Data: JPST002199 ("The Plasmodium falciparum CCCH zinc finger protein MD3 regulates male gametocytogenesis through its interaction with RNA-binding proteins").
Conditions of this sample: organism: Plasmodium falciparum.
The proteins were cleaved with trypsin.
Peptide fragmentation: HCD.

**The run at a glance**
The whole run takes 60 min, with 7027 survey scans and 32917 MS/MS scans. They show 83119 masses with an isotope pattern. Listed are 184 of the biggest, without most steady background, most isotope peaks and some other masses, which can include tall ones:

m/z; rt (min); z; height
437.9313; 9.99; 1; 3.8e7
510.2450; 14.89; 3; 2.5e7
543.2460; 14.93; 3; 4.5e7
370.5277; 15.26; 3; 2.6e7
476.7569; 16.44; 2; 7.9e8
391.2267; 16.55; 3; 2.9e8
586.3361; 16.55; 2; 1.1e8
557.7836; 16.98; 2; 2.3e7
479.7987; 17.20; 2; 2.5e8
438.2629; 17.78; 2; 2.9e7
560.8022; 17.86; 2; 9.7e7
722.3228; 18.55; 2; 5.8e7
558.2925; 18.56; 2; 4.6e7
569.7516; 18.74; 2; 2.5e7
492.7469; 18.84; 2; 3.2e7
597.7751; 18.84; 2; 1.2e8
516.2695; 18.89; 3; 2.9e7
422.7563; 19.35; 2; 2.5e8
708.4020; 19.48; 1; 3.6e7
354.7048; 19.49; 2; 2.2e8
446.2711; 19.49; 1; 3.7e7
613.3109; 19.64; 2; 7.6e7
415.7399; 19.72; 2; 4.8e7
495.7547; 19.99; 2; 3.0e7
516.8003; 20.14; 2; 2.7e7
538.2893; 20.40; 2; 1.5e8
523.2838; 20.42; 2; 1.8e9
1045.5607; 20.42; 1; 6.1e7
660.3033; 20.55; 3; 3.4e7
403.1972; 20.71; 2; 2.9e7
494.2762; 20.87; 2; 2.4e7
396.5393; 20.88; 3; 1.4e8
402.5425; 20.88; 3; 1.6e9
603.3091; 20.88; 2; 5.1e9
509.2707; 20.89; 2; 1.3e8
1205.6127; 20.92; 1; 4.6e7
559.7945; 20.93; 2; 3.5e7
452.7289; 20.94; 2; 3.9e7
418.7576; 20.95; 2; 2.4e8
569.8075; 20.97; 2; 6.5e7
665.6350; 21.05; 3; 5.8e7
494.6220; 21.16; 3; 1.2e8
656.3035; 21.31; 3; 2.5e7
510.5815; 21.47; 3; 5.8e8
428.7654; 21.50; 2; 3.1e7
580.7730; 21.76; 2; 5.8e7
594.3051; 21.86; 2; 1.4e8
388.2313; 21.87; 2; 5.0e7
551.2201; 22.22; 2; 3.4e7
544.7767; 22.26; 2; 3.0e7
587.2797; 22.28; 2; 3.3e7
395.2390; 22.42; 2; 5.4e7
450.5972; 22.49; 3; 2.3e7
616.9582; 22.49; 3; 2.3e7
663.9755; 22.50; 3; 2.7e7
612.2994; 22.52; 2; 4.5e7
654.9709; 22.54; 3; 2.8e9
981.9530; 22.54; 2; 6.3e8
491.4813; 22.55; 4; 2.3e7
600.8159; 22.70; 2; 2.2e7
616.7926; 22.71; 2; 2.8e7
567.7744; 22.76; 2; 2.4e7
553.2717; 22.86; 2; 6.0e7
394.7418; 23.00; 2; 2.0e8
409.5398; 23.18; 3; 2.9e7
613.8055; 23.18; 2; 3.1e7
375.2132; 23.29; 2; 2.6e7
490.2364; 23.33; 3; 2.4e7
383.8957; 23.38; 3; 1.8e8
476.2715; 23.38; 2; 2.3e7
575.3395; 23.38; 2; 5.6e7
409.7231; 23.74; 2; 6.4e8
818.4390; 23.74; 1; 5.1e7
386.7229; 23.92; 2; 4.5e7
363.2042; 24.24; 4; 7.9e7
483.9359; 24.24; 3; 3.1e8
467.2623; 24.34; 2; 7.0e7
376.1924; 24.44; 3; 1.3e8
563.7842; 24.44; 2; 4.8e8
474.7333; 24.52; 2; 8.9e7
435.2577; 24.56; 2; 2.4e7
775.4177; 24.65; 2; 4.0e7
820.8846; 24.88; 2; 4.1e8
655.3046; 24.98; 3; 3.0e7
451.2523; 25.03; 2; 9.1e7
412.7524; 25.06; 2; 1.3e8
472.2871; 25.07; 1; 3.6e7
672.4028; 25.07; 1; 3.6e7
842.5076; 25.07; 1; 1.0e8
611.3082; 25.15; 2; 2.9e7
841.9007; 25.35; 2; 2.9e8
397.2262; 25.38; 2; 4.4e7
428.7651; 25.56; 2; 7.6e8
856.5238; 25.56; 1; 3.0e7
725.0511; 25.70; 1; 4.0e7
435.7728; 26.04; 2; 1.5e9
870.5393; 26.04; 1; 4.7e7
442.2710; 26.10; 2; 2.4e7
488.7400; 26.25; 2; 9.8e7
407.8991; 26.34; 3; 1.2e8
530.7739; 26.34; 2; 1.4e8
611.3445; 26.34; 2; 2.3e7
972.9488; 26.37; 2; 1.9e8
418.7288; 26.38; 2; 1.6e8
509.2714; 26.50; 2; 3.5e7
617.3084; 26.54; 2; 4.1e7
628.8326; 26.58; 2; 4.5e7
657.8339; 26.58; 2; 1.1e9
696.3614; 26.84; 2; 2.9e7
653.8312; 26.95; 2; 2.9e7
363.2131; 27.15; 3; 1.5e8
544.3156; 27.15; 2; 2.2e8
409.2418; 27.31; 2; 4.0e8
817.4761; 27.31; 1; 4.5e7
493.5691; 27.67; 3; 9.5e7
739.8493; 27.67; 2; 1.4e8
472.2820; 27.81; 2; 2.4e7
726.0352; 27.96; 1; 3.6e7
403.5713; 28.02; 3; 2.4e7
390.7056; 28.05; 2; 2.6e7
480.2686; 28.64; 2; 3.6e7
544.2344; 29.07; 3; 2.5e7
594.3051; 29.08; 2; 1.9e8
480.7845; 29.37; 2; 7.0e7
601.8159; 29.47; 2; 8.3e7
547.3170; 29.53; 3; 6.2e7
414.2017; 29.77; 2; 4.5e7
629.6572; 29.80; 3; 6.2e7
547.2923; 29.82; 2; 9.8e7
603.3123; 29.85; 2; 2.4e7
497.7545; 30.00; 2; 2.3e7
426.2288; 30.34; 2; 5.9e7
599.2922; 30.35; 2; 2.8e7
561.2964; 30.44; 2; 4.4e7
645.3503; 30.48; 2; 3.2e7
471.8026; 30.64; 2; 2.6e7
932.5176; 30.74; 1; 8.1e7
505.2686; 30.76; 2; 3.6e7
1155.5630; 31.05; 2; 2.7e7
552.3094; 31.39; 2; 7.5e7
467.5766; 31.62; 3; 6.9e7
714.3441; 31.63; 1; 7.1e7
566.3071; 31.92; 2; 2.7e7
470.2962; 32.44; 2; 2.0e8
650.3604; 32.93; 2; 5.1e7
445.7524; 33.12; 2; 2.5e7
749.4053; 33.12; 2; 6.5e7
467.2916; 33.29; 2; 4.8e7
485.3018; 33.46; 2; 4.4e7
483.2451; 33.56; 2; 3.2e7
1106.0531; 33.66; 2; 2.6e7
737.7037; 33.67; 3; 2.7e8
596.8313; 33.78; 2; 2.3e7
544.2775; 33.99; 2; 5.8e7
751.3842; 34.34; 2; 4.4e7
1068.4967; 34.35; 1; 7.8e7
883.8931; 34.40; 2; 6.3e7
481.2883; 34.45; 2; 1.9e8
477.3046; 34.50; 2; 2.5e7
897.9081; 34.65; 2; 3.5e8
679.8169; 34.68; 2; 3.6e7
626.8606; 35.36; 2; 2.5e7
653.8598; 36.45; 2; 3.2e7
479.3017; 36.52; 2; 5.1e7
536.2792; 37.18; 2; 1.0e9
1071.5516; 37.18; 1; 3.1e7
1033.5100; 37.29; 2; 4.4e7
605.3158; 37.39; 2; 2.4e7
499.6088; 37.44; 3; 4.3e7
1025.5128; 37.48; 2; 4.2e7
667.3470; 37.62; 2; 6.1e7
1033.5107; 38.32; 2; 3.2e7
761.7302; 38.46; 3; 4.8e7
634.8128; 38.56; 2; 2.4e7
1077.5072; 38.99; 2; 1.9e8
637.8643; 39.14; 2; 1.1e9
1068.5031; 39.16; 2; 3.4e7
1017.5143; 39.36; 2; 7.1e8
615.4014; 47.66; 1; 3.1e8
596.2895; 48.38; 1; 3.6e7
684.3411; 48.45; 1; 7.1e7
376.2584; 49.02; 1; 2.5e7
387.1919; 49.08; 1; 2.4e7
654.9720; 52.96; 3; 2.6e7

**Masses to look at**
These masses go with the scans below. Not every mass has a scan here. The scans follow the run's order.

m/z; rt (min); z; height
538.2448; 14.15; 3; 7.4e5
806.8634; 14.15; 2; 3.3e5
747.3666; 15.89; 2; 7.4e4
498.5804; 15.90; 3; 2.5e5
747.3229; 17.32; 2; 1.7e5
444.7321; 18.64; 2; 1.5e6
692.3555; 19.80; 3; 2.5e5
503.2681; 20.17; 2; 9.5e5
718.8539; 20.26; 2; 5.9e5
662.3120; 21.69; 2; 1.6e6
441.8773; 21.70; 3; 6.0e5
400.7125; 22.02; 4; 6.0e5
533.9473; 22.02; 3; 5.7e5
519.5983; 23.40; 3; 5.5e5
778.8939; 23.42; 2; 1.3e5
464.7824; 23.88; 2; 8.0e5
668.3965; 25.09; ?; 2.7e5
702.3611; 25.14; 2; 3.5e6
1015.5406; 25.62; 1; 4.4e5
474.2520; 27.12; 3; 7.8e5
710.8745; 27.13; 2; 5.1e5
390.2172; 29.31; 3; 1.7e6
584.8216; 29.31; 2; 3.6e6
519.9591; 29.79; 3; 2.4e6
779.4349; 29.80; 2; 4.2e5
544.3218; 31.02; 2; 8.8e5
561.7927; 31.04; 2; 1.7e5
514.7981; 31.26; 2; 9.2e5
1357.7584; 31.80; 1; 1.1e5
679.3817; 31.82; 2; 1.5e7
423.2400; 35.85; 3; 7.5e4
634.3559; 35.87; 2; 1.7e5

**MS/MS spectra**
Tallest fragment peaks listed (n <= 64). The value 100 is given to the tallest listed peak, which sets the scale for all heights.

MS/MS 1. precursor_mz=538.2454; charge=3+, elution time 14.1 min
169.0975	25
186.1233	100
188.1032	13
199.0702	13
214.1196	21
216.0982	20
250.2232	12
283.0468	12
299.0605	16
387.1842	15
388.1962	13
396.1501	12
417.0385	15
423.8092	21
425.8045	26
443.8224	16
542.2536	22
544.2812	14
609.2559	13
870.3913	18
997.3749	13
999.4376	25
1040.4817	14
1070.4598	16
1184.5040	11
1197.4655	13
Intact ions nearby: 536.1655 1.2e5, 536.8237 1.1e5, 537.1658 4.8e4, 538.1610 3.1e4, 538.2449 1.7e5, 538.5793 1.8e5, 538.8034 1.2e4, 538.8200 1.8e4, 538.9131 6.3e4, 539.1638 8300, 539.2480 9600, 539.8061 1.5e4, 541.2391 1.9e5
Peptide call: NVNTNAEDNVHEEK (90%)
Ions assigned: 186.1233 (a2); 999.4376 (y8); 542.2536 (y4); 214.1196 (b2); 216.0982 (int(NT)); 870.3913 (y7); 1070.4598 (y9); 387.1842 (y3-H2O); 188.1032 (int(NT-CO)); 396.1501 (int(HEE)); 1184.5040 (y10)

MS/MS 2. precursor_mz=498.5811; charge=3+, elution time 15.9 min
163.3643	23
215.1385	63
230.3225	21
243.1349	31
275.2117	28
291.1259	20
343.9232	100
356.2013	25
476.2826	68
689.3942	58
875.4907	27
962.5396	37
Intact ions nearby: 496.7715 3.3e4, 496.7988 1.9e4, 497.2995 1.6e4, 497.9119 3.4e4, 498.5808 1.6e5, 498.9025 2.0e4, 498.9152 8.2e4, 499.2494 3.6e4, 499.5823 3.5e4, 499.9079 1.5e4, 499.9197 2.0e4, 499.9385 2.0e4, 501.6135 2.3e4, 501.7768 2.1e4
Peptide call: LEEC[Carbamidomethyl]SSVNVSNKK (99%)
Ions assigned: 476.2826 (y4); 215.1385 (a2); 689.3942 (y6); 962.5396 (y9); 243.1349 (b2); 275.2117 (y2); 875.4907 (y8)

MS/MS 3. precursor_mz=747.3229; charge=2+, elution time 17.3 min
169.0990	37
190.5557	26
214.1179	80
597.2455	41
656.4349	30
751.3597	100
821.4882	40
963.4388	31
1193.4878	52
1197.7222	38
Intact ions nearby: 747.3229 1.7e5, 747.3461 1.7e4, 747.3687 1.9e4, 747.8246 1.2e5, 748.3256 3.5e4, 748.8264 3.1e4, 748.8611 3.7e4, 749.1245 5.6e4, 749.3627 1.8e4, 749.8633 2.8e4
Peptide call: VNSPDDDPNTYEK (90%)
Ions assigned: 751.3597 (y6); 214.1179 (b2); 1193.4878 (y10); 597.2455 (y10^2+)

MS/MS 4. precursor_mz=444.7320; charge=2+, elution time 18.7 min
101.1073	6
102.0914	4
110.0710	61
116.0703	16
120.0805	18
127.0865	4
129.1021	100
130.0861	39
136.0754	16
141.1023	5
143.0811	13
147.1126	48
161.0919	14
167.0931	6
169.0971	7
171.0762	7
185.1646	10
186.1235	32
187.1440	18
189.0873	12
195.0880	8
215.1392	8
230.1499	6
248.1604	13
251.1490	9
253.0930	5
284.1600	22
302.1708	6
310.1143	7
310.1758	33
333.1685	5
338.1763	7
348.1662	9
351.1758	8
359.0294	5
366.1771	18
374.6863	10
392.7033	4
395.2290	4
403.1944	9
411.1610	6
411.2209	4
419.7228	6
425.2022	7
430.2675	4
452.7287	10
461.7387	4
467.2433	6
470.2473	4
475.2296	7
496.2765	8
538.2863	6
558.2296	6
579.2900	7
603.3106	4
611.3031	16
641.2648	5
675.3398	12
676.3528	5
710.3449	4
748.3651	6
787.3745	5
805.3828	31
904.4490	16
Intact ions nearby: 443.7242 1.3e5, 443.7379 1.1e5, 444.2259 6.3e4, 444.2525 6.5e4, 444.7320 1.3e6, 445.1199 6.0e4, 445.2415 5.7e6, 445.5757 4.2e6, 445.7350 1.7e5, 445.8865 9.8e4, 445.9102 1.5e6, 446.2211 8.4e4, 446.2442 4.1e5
Peptide call: NVHLDYK (98%)
Ions assigned: 129.1021 (y1-H2O); 110.0710 (Imm-H); 147.1126 (y1); 130.0861 (y1-NH3); 310.1758 (y2); 186.1235 (a2); 366.1771 (int(HLD)); 136.0754 (Imm-Y); 675.3398 (y5); 351.1758 (b3); 338.1763 (y5^2+); 579.2900 (b5); 425.2022 (y3); 101.1073 (Imm-K); 538.2863 (y4); 333.1685 (b3-H2O)

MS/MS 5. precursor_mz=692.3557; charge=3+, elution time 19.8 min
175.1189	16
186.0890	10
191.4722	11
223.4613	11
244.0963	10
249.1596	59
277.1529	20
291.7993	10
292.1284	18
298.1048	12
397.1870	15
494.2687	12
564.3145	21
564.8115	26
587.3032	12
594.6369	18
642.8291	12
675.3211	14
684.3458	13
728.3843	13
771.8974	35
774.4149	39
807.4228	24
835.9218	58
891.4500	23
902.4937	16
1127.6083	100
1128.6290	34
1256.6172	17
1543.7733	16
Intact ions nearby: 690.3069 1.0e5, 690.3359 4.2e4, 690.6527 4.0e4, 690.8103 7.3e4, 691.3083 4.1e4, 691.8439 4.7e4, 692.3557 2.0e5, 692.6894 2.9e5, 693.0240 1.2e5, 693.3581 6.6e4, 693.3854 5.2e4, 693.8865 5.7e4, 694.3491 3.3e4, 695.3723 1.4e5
Peptide call: IYQGASAQEPQKAEATNLR (99%)
Ions assigned: 1127.6083 (y10); 249.1596 (a2); 835.9218 (y16^2+); 774.4149 (y7); 771.8974 (y14^2+); 564.8115 (y10^2+ M+1); 807.4228 (y15^2+); 891.4500 (y17-NH3^2+); 564.3145 (y10^2+); 277.1529 (b2); 292.1284 (int(YQ)); 902.4937 (y8); 175.1189 (y1); 684.3458 (y12-NH3^2+); 728.3843 (y13^2+); 186.0890 (int(QG))

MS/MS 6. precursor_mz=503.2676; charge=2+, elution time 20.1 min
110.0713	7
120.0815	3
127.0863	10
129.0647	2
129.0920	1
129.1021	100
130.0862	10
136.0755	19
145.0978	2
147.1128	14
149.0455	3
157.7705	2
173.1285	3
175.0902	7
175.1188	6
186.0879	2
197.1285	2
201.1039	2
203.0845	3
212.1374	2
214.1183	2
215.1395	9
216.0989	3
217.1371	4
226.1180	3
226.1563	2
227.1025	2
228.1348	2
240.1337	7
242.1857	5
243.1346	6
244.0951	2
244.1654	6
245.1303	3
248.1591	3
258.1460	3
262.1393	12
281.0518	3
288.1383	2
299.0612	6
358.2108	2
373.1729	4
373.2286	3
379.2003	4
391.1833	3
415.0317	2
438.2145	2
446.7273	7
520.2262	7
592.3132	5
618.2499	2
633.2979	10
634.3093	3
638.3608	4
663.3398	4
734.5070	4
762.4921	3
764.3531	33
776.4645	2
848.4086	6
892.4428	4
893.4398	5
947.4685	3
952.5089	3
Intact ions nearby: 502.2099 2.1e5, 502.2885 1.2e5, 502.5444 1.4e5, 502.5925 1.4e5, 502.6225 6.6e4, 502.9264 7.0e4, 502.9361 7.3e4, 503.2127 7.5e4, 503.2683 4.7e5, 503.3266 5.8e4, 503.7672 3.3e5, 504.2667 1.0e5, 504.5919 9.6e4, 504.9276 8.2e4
Peptide call: LKMLEEDK (99%)
Ions assigned: 129.1021 (y1-H2O); 764.3531 (y6); 147.1128 (y1); 262.1393 (y2); 130.0862 (y1-NH3); 633.2979 (y5); 446.7273 (y7^2+); 520.2262 (y4); 242.1857 (b2); 373.1729 (y3-H2O); 892.4428 (y7); 373.2286 (b3); 391.1833 (y3); 438.2145 (y7-NH3^2+)

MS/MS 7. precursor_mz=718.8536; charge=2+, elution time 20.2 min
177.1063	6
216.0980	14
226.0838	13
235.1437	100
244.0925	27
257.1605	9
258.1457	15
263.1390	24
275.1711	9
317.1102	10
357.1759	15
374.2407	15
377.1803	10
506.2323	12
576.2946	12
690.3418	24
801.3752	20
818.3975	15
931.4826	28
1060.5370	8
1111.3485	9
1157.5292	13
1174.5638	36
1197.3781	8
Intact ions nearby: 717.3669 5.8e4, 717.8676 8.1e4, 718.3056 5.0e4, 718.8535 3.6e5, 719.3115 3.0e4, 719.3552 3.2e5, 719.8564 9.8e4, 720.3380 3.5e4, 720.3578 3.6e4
Peptide call: YVNELQNSDVQK (99%)
Ions assigned: 235.1437 (a2); 1174.5638 (y10); 931.4826 (y8); 244.0925 (int(NE)); 690.3418 (y6); 263.1390 (b2); 801.3752 (y7-NH3); 258.1457 (y2-NH3); 818.3975 (y7); 357.1759 (int(NEL)); 374.2407 (y3); 216.0980 (int(NE-CO)); 1157.5292 (y10-NH3); 226.0838 (int(NE-H2O)); 506.2323 (b4); 576.2946 (y5); 377.1803 (b3); 317.1102 (int(NSD)); 257.1605 (y2-H2O); 275.1711 (y2); 1060.5370 (y9)

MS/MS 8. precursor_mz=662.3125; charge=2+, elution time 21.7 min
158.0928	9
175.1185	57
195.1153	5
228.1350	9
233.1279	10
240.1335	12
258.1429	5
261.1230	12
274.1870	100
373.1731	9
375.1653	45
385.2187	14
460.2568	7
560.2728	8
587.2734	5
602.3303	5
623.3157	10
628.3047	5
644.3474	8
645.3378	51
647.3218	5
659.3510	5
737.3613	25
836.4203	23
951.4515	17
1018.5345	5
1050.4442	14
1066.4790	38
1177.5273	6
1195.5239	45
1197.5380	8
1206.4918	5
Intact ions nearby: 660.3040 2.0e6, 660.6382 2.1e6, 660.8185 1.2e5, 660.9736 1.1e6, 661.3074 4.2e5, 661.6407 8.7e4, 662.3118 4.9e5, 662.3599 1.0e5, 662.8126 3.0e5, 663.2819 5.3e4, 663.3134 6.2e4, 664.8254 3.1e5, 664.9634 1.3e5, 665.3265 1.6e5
Peptide call: KEDDVNFSDVR (99%)
Ions assigned: 274.1870 (y2); 175.1185 (y1); 1195.5239 (y10); 1066.4790 (y9); 737.3613 (y6); 836.4203 (y7); 951.4515 (y8); 1050.4442 (b9); 240.1335 (b2-H2O); 623.3157 (y5); 158.0928 (y1-NH3); 373.1731 (b3); 1177.5273 (y10-H2O); 587.2734 (b5); 258.1429 (b2)

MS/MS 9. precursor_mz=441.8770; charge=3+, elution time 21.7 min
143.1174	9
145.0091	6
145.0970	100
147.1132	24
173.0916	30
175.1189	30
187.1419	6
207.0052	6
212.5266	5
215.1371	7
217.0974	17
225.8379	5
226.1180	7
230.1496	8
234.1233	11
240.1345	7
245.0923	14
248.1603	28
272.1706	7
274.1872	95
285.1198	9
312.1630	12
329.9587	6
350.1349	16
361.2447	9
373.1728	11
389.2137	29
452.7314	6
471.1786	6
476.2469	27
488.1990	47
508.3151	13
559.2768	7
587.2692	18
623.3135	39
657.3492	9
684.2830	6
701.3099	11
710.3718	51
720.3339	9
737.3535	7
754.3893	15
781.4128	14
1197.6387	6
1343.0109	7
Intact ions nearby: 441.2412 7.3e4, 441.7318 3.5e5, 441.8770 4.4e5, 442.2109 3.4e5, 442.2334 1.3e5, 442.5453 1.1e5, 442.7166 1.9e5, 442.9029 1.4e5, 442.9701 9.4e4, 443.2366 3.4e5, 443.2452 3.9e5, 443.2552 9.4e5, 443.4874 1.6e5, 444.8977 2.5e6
Same neutral mass as scan 8, at another charge and at about the same time. The peaks in common include that scan's b3, b5, y1, y2, y5 and y6.
Peptide call: KEDDVNFSDVR (99%)
Ions assigned: 274.1872 (y2); 488.1990 (b4); 623.3135 (y5); 175.1189 (y1); 389.2137 (y3); 476.2469 (y4); 587.2692 (b5); 350.1349 (int(FSD)); 312.1630 (y5^2+); 701.3099 (b6); 373.1728 (b3); 720.3339 (y6-NH3); 230.1496 (a2); 737.3535 (y6); 240.1345 (b2-H2O); 684.2830 (b6-NH3)
Looks chimeric with: TASDFITK [z=2] - 147.1132 (y1); 173.0916 (b2); 248.1603 (y2); 361.2447 (y3); 508.3151 (y4); 710.3718 (y6); 781.4128 (y7)

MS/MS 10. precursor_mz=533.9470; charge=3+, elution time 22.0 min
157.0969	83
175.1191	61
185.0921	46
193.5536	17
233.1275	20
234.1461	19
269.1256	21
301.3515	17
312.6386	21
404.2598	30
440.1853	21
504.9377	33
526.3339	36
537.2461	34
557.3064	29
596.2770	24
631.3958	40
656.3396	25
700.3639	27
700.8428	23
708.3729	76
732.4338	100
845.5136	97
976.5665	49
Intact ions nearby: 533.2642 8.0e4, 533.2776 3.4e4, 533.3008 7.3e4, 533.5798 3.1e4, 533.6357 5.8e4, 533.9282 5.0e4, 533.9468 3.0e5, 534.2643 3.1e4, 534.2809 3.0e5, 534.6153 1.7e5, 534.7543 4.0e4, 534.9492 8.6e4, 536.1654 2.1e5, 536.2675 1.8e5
Peptide call: SPSTNHMITNLTKR (99%)
Ions assigned: 732.4338 (y6); 845.5136 (y7); 157.0969 (a2); 708.3729 (y12^2+); 175.1191 (y1); 976.5665 (y8); 185.0921 (b2); 631.3958 (y5); 504.9377 (y13^3+); 404.2598 (y3); 557.3064 (y9^2+); 656.3396 (y11-NH3^2+); 312.6386 (b6^2+); 440.1853 (int(STNH))

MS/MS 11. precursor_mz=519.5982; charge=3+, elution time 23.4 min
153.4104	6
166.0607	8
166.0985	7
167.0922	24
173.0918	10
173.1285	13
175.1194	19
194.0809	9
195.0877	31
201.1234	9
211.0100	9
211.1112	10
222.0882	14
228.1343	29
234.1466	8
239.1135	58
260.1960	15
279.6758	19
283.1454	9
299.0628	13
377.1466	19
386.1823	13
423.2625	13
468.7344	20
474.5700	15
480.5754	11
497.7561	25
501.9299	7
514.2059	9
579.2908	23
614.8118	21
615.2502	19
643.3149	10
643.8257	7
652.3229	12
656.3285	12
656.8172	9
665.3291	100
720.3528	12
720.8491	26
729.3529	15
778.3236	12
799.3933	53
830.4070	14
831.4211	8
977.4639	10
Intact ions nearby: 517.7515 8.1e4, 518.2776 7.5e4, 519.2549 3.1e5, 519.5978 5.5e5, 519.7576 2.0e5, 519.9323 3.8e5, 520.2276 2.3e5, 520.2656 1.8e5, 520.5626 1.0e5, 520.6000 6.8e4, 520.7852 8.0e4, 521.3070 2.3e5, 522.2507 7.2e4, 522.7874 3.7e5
Peptide call: VQTAYFSSDRINR (99%)
Ions assigned: 665.3291 (y11^2+); 228.1343 (b2); 720.8491 (y12-NH3^2+); 497.7561 (y8^2+); 579.2908 (y9^2+); 614.8118 (y10^2+); 175.1194 (y1); 279.6758 (y4^2+); 729.3529 (y12^2+); 830.4070 (y7-NH3); 720.3528 (y12-H2O^2+); 656.3285 (y11-H2O^2+); 173.0918 (int(TA)); 977.4639 (y8-NH3); 211.1112 (b2-NH3); 656.8172 (y11-NH3^2+)
Looks chimeric with: THFNDYLK [z=2] - 239.1135 (b2); 260.1960 (y2); 386.1823 (b3); 423.2625 (y3); 615.2502 (b5); 799.3933 (y6)

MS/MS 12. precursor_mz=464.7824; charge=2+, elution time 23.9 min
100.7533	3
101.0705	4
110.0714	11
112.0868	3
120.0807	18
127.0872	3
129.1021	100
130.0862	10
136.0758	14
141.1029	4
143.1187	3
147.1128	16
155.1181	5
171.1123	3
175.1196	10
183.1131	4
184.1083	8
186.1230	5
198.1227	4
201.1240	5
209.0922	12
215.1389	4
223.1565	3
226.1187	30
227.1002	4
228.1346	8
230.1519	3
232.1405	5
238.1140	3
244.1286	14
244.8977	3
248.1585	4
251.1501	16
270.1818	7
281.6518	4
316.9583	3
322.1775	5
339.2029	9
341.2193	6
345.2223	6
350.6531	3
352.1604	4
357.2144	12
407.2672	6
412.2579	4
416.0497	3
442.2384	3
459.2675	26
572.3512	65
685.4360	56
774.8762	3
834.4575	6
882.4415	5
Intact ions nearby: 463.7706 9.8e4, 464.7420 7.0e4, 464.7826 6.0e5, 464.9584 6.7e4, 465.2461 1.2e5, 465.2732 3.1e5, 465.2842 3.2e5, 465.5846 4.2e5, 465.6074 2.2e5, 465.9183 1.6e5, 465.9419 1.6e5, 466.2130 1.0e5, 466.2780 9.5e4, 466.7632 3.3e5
Peptide call: DKLINIGR (99%)
Ions assigned: 572.3512 (y5); 685.4360 (y6); 226.1187 (b2-H2O); 459.2675 (y4); 244.1286 (b2); 357.2144 (b3); 175.1196 (y1); 339.2029 (b3-H2O); 228.1346 (int(IN)); 407.2672 (y7^2+); 345.2223 (y3); 341.2193 (int(LIN)); 232.1405 (y2); 227.1002 (b2-NH3); 112.0868 (Imm-R-NH3); 442.2384 (y4-NH3); 171.1123 (int(IG)); 143.1187 (int(IG-CO))

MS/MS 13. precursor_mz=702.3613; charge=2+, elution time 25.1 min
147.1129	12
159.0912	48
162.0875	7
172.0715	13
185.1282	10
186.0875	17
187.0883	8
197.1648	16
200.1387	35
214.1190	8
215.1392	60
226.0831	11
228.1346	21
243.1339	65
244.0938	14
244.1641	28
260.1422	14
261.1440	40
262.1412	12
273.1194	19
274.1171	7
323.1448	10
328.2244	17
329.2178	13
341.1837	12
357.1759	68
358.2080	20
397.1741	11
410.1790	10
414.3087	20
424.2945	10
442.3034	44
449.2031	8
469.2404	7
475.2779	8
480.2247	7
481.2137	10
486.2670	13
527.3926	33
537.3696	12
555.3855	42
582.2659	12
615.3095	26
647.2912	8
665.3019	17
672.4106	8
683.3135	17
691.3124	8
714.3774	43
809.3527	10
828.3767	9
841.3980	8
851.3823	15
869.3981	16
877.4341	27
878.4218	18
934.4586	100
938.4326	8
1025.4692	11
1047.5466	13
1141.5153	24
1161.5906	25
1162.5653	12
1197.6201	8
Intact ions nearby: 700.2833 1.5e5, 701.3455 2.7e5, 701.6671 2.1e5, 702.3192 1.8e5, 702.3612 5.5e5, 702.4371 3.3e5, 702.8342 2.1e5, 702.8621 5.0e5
Peptide call: LENLGYVEQNPK (99%)
Ions assigned: 934.4586 (y8); 357.1759 (b3); 243.1339 (b2); 215.1392 (a2); 714.3774 (y6); 200.1387 (int(NL-CO)); 244.1641 (y2); 877.4341 (y7); 615.3095 (y5); 1161.5906 (y10); 228.1346 (int(NL)); 358.2080 (y3); 244.0938 (int(EN)); 1047.5466 (y9); 486.2670 (y4); 341.1837 (y3-NH3); 147.1129 (y1); 226.0831 (int(EN-H2O)); 449.2031 (int(GYVE)); 469.2404 (y4-NH3)

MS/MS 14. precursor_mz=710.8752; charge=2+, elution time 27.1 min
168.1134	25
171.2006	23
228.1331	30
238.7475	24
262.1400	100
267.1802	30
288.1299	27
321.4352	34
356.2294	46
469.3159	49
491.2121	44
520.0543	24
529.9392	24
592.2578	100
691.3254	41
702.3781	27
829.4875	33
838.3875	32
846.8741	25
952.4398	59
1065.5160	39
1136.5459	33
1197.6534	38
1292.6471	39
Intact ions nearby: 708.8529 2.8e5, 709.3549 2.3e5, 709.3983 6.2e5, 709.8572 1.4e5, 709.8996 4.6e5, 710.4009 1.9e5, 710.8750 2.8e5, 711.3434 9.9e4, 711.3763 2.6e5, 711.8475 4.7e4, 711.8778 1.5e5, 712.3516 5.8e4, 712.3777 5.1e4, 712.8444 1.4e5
Peptide call: KGVAINFVTNDDK (99%)
Ions assigned: 262.1400 (y2); 592.2578 (y5); 952.4398 (y8); 469.3159 (b5); 356.2294 (b4); 491.2121 (y4); 691.3254 (y6); 1065.5160 (y9); 1292.6471 (y12); 1136.5459 (y10); 829.4875 (b8); 838.3875 (y7); 267.1802 (b3-H2O); 228.1331 (int(IN)); 168.1134 (b2-H2O)

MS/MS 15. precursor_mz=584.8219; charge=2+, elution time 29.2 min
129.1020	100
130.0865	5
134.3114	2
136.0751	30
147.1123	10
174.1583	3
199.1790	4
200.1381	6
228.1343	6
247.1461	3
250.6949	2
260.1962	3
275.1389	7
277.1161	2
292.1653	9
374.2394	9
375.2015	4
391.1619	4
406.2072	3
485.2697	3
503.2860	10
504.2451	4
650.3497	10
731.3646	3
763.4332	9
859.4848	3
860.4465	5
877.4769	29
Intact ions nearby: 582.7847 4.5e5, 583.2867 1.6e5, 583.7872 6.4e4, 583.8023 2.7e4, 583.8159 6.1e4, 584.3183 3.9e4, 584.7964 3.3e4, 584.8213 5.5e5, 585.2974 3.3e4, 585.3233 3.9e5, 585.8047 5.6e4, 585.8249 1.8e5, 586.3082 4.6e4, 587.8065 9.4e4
Peptide call: YKNLFENLK (99%)
Ions assigned: 129.1020 (y1-H2O); 136.0751 (Imm-Y); 877.4769 (y7); 650.3497 (y5); 147.1123 (y1); 503.2860 (y4); 374.2394 (y3); 292.1653 (b2); 763.4332 (y6); 275.1389 (b2-NH3); 200.1381 (int(NL-CO)); 228.1343 (int(NL)); 860.4465 (y7-NH3); 130.0865 (y1-NH3); 391.1619 (int(FEN)); 504.2451 (int(NLFE)); 375.2015 (int(NLF)); 260.1962 (y2); 485.2697 (y4-H2O); 406.2072 (b3); 277.1161 (int(FE))

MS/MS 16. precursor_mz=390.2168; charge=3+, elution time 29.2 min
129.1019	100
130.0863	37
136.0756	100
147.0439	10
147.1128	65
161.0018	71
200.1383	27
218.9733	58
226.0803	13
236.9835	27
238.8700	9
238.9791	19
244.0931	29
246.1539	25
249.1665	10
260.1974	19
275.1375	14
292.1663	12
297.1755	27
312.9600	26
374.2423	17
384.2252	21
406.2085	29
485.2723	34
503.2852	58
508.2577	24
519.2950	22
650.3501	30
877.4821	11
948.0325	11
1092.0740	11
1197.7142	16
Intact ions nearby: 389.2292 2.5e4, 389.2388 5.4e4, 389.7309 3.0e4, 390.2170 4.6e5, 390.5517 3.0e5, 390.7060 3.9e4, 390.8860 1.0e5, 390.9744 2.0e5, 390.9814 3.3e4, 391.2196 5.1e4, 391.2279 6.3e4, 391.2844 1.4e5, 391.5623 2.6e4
The same neutral mass as scan 15, in a different charge state and at about the same time. The peaks in common include that scan's b2, b3, y1, y2, y3, y4, y5 and y7.
Peptide call: YKNLFENLK (99%)
Ions assigned: 129.1019 (y1-H2O); 136.0756 (Imm-Y); 147.1128 (y1); 503.2852 (y4); 130.0863 (y1-NH3); 485.2723 (y4-H2O); 650.3501 (y5); 244.0931 (int(EN)); 406.2085 (b3); 519.2950 (b4); 260.1974 (y2); 374.2423 (y3); 275.1375 (b2-NH3); 292.1663 (b2); 877.4821 (y7)

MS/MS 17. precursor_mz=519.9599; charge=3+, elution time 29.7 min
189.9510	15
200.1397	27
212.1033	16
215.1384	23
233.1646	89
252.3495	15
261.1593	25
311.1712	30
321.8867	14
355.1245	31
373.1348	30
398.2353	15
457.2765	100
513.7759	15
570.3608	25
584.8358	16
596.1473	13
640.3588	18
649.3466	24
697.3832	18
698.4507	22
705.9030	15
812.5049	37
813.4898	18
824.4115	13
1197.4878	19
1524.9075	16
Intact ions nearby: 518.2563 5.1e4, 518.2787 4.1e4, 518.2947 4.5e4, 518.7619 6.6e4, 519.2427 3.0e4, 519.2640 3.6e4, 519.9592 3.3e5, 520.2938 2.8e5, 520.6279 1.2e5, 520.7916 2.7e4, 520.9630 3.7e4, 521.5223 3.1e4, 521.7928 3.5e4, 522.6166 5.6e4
Peptide call: FLEENINKLPNVK (99%)
Ions assigned: 457.2765 (y4); 233.1646 (a2); 812.5049 (y7); 355.1245 (int(EEN-H2O)); 311.1712 (int(PNV)); 373.1348 (int(EEN)); 570.3608 (y5); 261.1593 (b2); 649.3466 (y11^2+); 698.4507 (y6); 697.3832 (b12-H2O^2+); 640.3588 (y11-H2O^2+); 212.1033 (int(PN)); 584.8358 (y10^2+); 398.2353 (y7-NH3^2+); 705.9030 (y12^2+)

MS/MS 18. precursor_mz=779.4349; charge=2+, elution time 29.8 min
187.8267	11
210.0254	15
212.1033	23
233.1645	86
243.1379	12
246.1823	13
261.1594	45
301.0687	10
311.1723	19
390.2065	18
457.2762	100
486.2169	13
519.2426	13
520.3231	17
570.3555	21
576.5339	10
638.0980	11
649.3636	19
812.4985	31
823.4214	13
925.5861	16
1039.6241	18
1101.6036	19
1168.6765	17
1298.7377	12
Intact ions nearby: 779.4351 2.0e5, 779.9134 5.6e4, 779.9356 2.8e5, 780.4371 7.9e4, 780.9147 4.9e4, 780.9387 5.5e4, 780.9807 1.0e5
Same neutral mass as scan 17, in a different charge state and at about the same time. Recurring here: that scan's b2, y4, y5 and y7.
Peptide call: FLEENINKLPNVK (99%)
Ions assigned: 457.2762 (y4); 233.1645 (a2); 261.1594 (b2); 812.4985 (y7); 212.1033 (int(PN)); 570.3555 (y5); 1101.6036 (b9); 649.3636 (y11^2+); 311.1723 (int(PNV)); 390.2065 (b3); 1039.6241 (y9); 1168.6765 (y10); 520.3231 (y9^2+); 925.5861 (y8); 246.1823 (y2); 519.2426 (b4)

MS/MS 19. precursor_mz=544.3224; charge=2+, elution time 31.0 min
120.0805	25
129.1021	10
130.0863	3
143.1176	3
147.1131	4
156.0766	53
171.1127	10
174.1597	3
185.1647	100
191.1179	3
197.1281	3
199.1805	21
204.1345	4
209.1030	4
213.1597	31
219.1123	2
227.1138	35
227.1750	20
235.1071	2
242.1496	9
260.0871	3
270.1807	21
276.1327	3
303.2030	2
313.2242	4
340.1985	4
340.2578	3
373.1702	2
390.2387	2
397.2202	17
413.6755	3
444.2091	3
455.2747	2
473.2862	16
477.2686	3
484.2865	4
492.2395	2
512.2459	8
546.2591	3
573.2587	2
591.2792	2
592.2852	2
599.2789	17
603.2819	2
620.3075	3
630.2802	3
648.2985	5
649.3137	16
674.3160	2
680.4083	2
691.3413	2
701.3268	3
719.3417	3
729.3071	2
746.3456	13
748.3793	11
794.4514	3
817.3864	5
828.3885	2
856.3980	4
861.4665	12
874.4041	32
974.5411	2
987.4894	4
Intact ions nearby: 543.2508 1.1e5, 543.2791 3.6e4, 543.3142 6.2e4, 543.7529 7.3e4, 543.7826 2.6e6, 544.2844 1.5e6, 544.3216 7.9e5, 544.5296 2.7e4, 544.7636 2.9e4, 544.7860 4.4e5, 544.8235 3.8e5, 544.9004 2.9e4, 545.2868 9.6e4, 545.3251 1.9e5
Peptide call: LLLVGDSSVGK (99%)
Ions assigned: 199.1805 (a2); 227.1750 (b2); 649.3137 (y7); 861.4665 (y9); 748.3793 (y8); 129.1021 (y1-H2O); 147.1131 (y1); 204.1345 (y2); 130.0863 (y1-NH3); 477.2686 (y5); 340.2578 (b3); 592.2852 (y6); 680.4083 (b7-H2O); 974.5411 (y10); 303.2030 (y3); 390.2387 (y4)

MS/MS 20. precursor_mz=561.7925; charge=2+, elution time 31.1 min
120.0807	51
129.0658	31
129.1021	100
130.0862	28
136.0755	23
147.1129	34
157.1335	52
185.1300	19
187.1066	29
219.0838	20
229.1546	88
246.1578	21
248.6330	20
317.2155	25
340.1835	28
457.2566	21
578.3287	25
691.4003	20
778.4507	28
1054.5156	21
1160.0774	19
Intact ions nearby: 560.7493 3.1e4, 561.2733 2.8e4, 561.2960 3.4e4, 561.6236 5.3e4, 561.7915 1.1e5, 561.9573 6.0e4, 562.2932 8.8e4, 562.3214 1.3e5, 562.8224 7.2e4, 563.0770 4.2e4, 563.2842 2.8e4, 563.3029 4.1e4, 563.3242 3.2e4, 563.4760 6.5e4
Peptide call: GADTSIFNGIK (99%)
Ions assigned: 129.1021 (y1-H2O); 120.0807 (Imm-F); 147.1129 (y1); 129.0658 (b2); 778.4507 (y7); 130.0862 (y1-NH3); 317.2155 (y3); 578.3287 (y5); 691.4003 (y6)

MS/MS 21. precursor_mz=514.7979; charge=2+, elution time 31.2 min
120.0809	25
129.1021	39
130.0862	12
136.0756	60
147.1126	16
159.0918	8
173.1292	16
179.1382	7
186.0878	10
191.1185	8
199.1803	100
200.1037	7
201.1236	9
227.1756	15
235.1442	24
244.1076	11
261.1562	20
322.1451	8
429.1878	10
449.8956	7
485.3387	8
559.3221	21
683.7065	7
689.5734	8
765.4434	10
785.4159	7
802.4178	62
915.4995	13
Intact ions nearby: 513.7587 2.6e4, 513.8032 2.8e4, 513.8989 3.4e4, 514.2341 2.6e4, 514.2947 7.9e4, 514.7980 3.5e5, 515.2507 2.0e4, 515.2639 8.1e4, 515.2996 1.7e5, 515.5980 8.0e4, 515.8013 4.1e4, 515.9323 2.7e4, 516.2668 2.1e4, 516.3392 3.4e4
Peptide call: LIGWGQINK (90%)
Ions assigned: 199.1803 (a2); 802.4178 (y7); 129.1021 (y1-H2O); 559.3221 (y5); 261.1562 (y2); 147.1126 (y1); 227.1756 (b2); 915.4995 (y8); 130.0862 (y1-NH3); 244.1076 (int(GW)); 186.0878 (int(GQ)); 429.1878 (int(GWGQ)); 159.0918 (Imm-W)

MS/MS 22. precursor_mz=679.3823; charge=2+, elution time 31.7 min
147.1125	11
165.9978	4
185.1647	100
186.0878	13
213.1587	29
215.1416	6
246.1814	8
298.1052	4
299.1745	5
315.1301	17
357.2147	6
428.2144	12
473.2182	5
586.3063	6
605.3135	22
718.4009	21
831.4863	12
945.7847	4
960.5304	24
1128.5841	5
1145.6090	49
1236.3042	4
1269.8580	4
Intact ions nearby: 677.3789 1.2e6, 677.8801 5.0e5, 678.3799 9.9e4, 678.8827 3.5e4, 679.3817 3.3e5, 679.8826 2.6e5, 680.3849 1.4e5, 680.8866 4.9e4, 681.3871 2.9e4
Peptide call: VIGQEIITEEVK (99%)
Ions assigned: 185.1647 (a2); 1145.6090 (y10); 213.1587 (b2); 960.5304 (y8); 605.3135 (y5); 718.4009 (y6); 315.1301 (int(GQE)); 186.0878 (int(GQ)); 831.4863 (y7); 428.2144 (int(IGQE)); 147.1125 (y1); 246.1814 (y2); 357.2147 (y3-H2O); 215.1416 (int(IT)); 299.1745 (int(IGQ)); 1128.5841 (y10-NH3)

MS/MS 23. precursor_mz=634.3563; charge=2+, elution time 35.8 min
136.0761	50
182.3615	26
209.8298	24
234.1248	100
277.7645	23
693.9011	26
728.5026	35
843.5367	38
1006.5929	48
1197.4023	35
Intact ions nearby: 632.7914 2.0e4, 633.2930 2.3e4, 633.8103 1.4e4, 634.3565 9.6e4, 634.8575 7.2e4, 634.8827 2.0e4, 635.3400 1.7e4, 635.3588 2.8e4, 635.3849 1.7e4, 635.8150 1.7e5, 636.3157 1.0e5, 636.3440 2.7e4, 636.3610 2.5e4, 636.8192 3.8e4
Peptide call: NFYDILNIKK (90%)
Ions assigned: 234.1248 (a2); 136.0761 (Imm-Y); 1006.5929 (y8); 843.5367 (y7); 728.5026 (y6)

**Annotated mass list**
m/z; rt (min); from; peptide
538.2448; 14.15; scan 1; NVNTNAEDNVHEEK
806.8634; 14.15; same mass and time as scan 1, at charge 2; NVNTNAEDNVHEEK
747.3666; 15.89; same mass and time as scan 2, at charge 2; LEEC[Carbamidomethyl]SSVNVSNKK
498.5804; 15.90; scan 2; LEEC[Carbamidomethyl]SSVNVSNKK
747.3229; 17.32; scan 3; VNSPDDDPNTYEK
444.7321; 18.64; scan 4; NVHLDYK
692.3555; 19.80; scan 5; IYQGASAQEPQKAEATNLR
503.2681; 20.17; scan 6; LKMLEEDK
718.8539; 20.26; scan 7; YVNELQNSDVQK
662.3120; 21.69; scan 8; KEDDVNFSDVR
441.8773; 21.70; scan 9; KEDDVNFSDVR
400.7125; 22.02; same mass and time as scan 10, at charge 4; SPSTNHMITNLTKR
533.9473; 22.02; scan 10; SPSTNHMITNLTKR
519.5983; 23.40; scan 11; VQTAYFSSDRINR
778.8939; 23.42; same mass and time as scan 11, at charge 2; VQTAYFSSDRINR
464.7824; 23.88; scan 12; DKLINIGR
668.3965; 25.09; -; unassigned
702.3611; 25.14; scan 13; LENLGYVEQNPK
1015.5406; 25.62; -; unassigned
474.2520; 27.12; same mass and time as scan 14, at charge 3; KGVAINFVTNDDK
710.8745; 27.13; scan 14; KGVAINFVTNDDK
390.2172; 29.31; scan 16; YKNLFENLK
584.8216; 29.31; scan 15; YKNLFENLK
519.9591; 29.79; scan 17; FLEENINKLPNVK
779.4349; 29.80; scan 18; FLEENINKLPNVK
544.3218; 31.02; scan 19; LLLVGDSSVGK
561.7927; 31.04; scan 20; GADTSIFNGIK
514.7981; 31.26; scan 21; LIGWGQINK
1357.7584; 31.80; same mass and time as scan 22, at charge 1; VIGQEIITEEVK
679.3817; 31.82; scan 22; VIGQEIITEEVK
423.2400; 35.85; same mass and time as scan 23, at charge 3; NFYDILNIKK
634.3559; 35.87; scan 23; NFYDILNIKK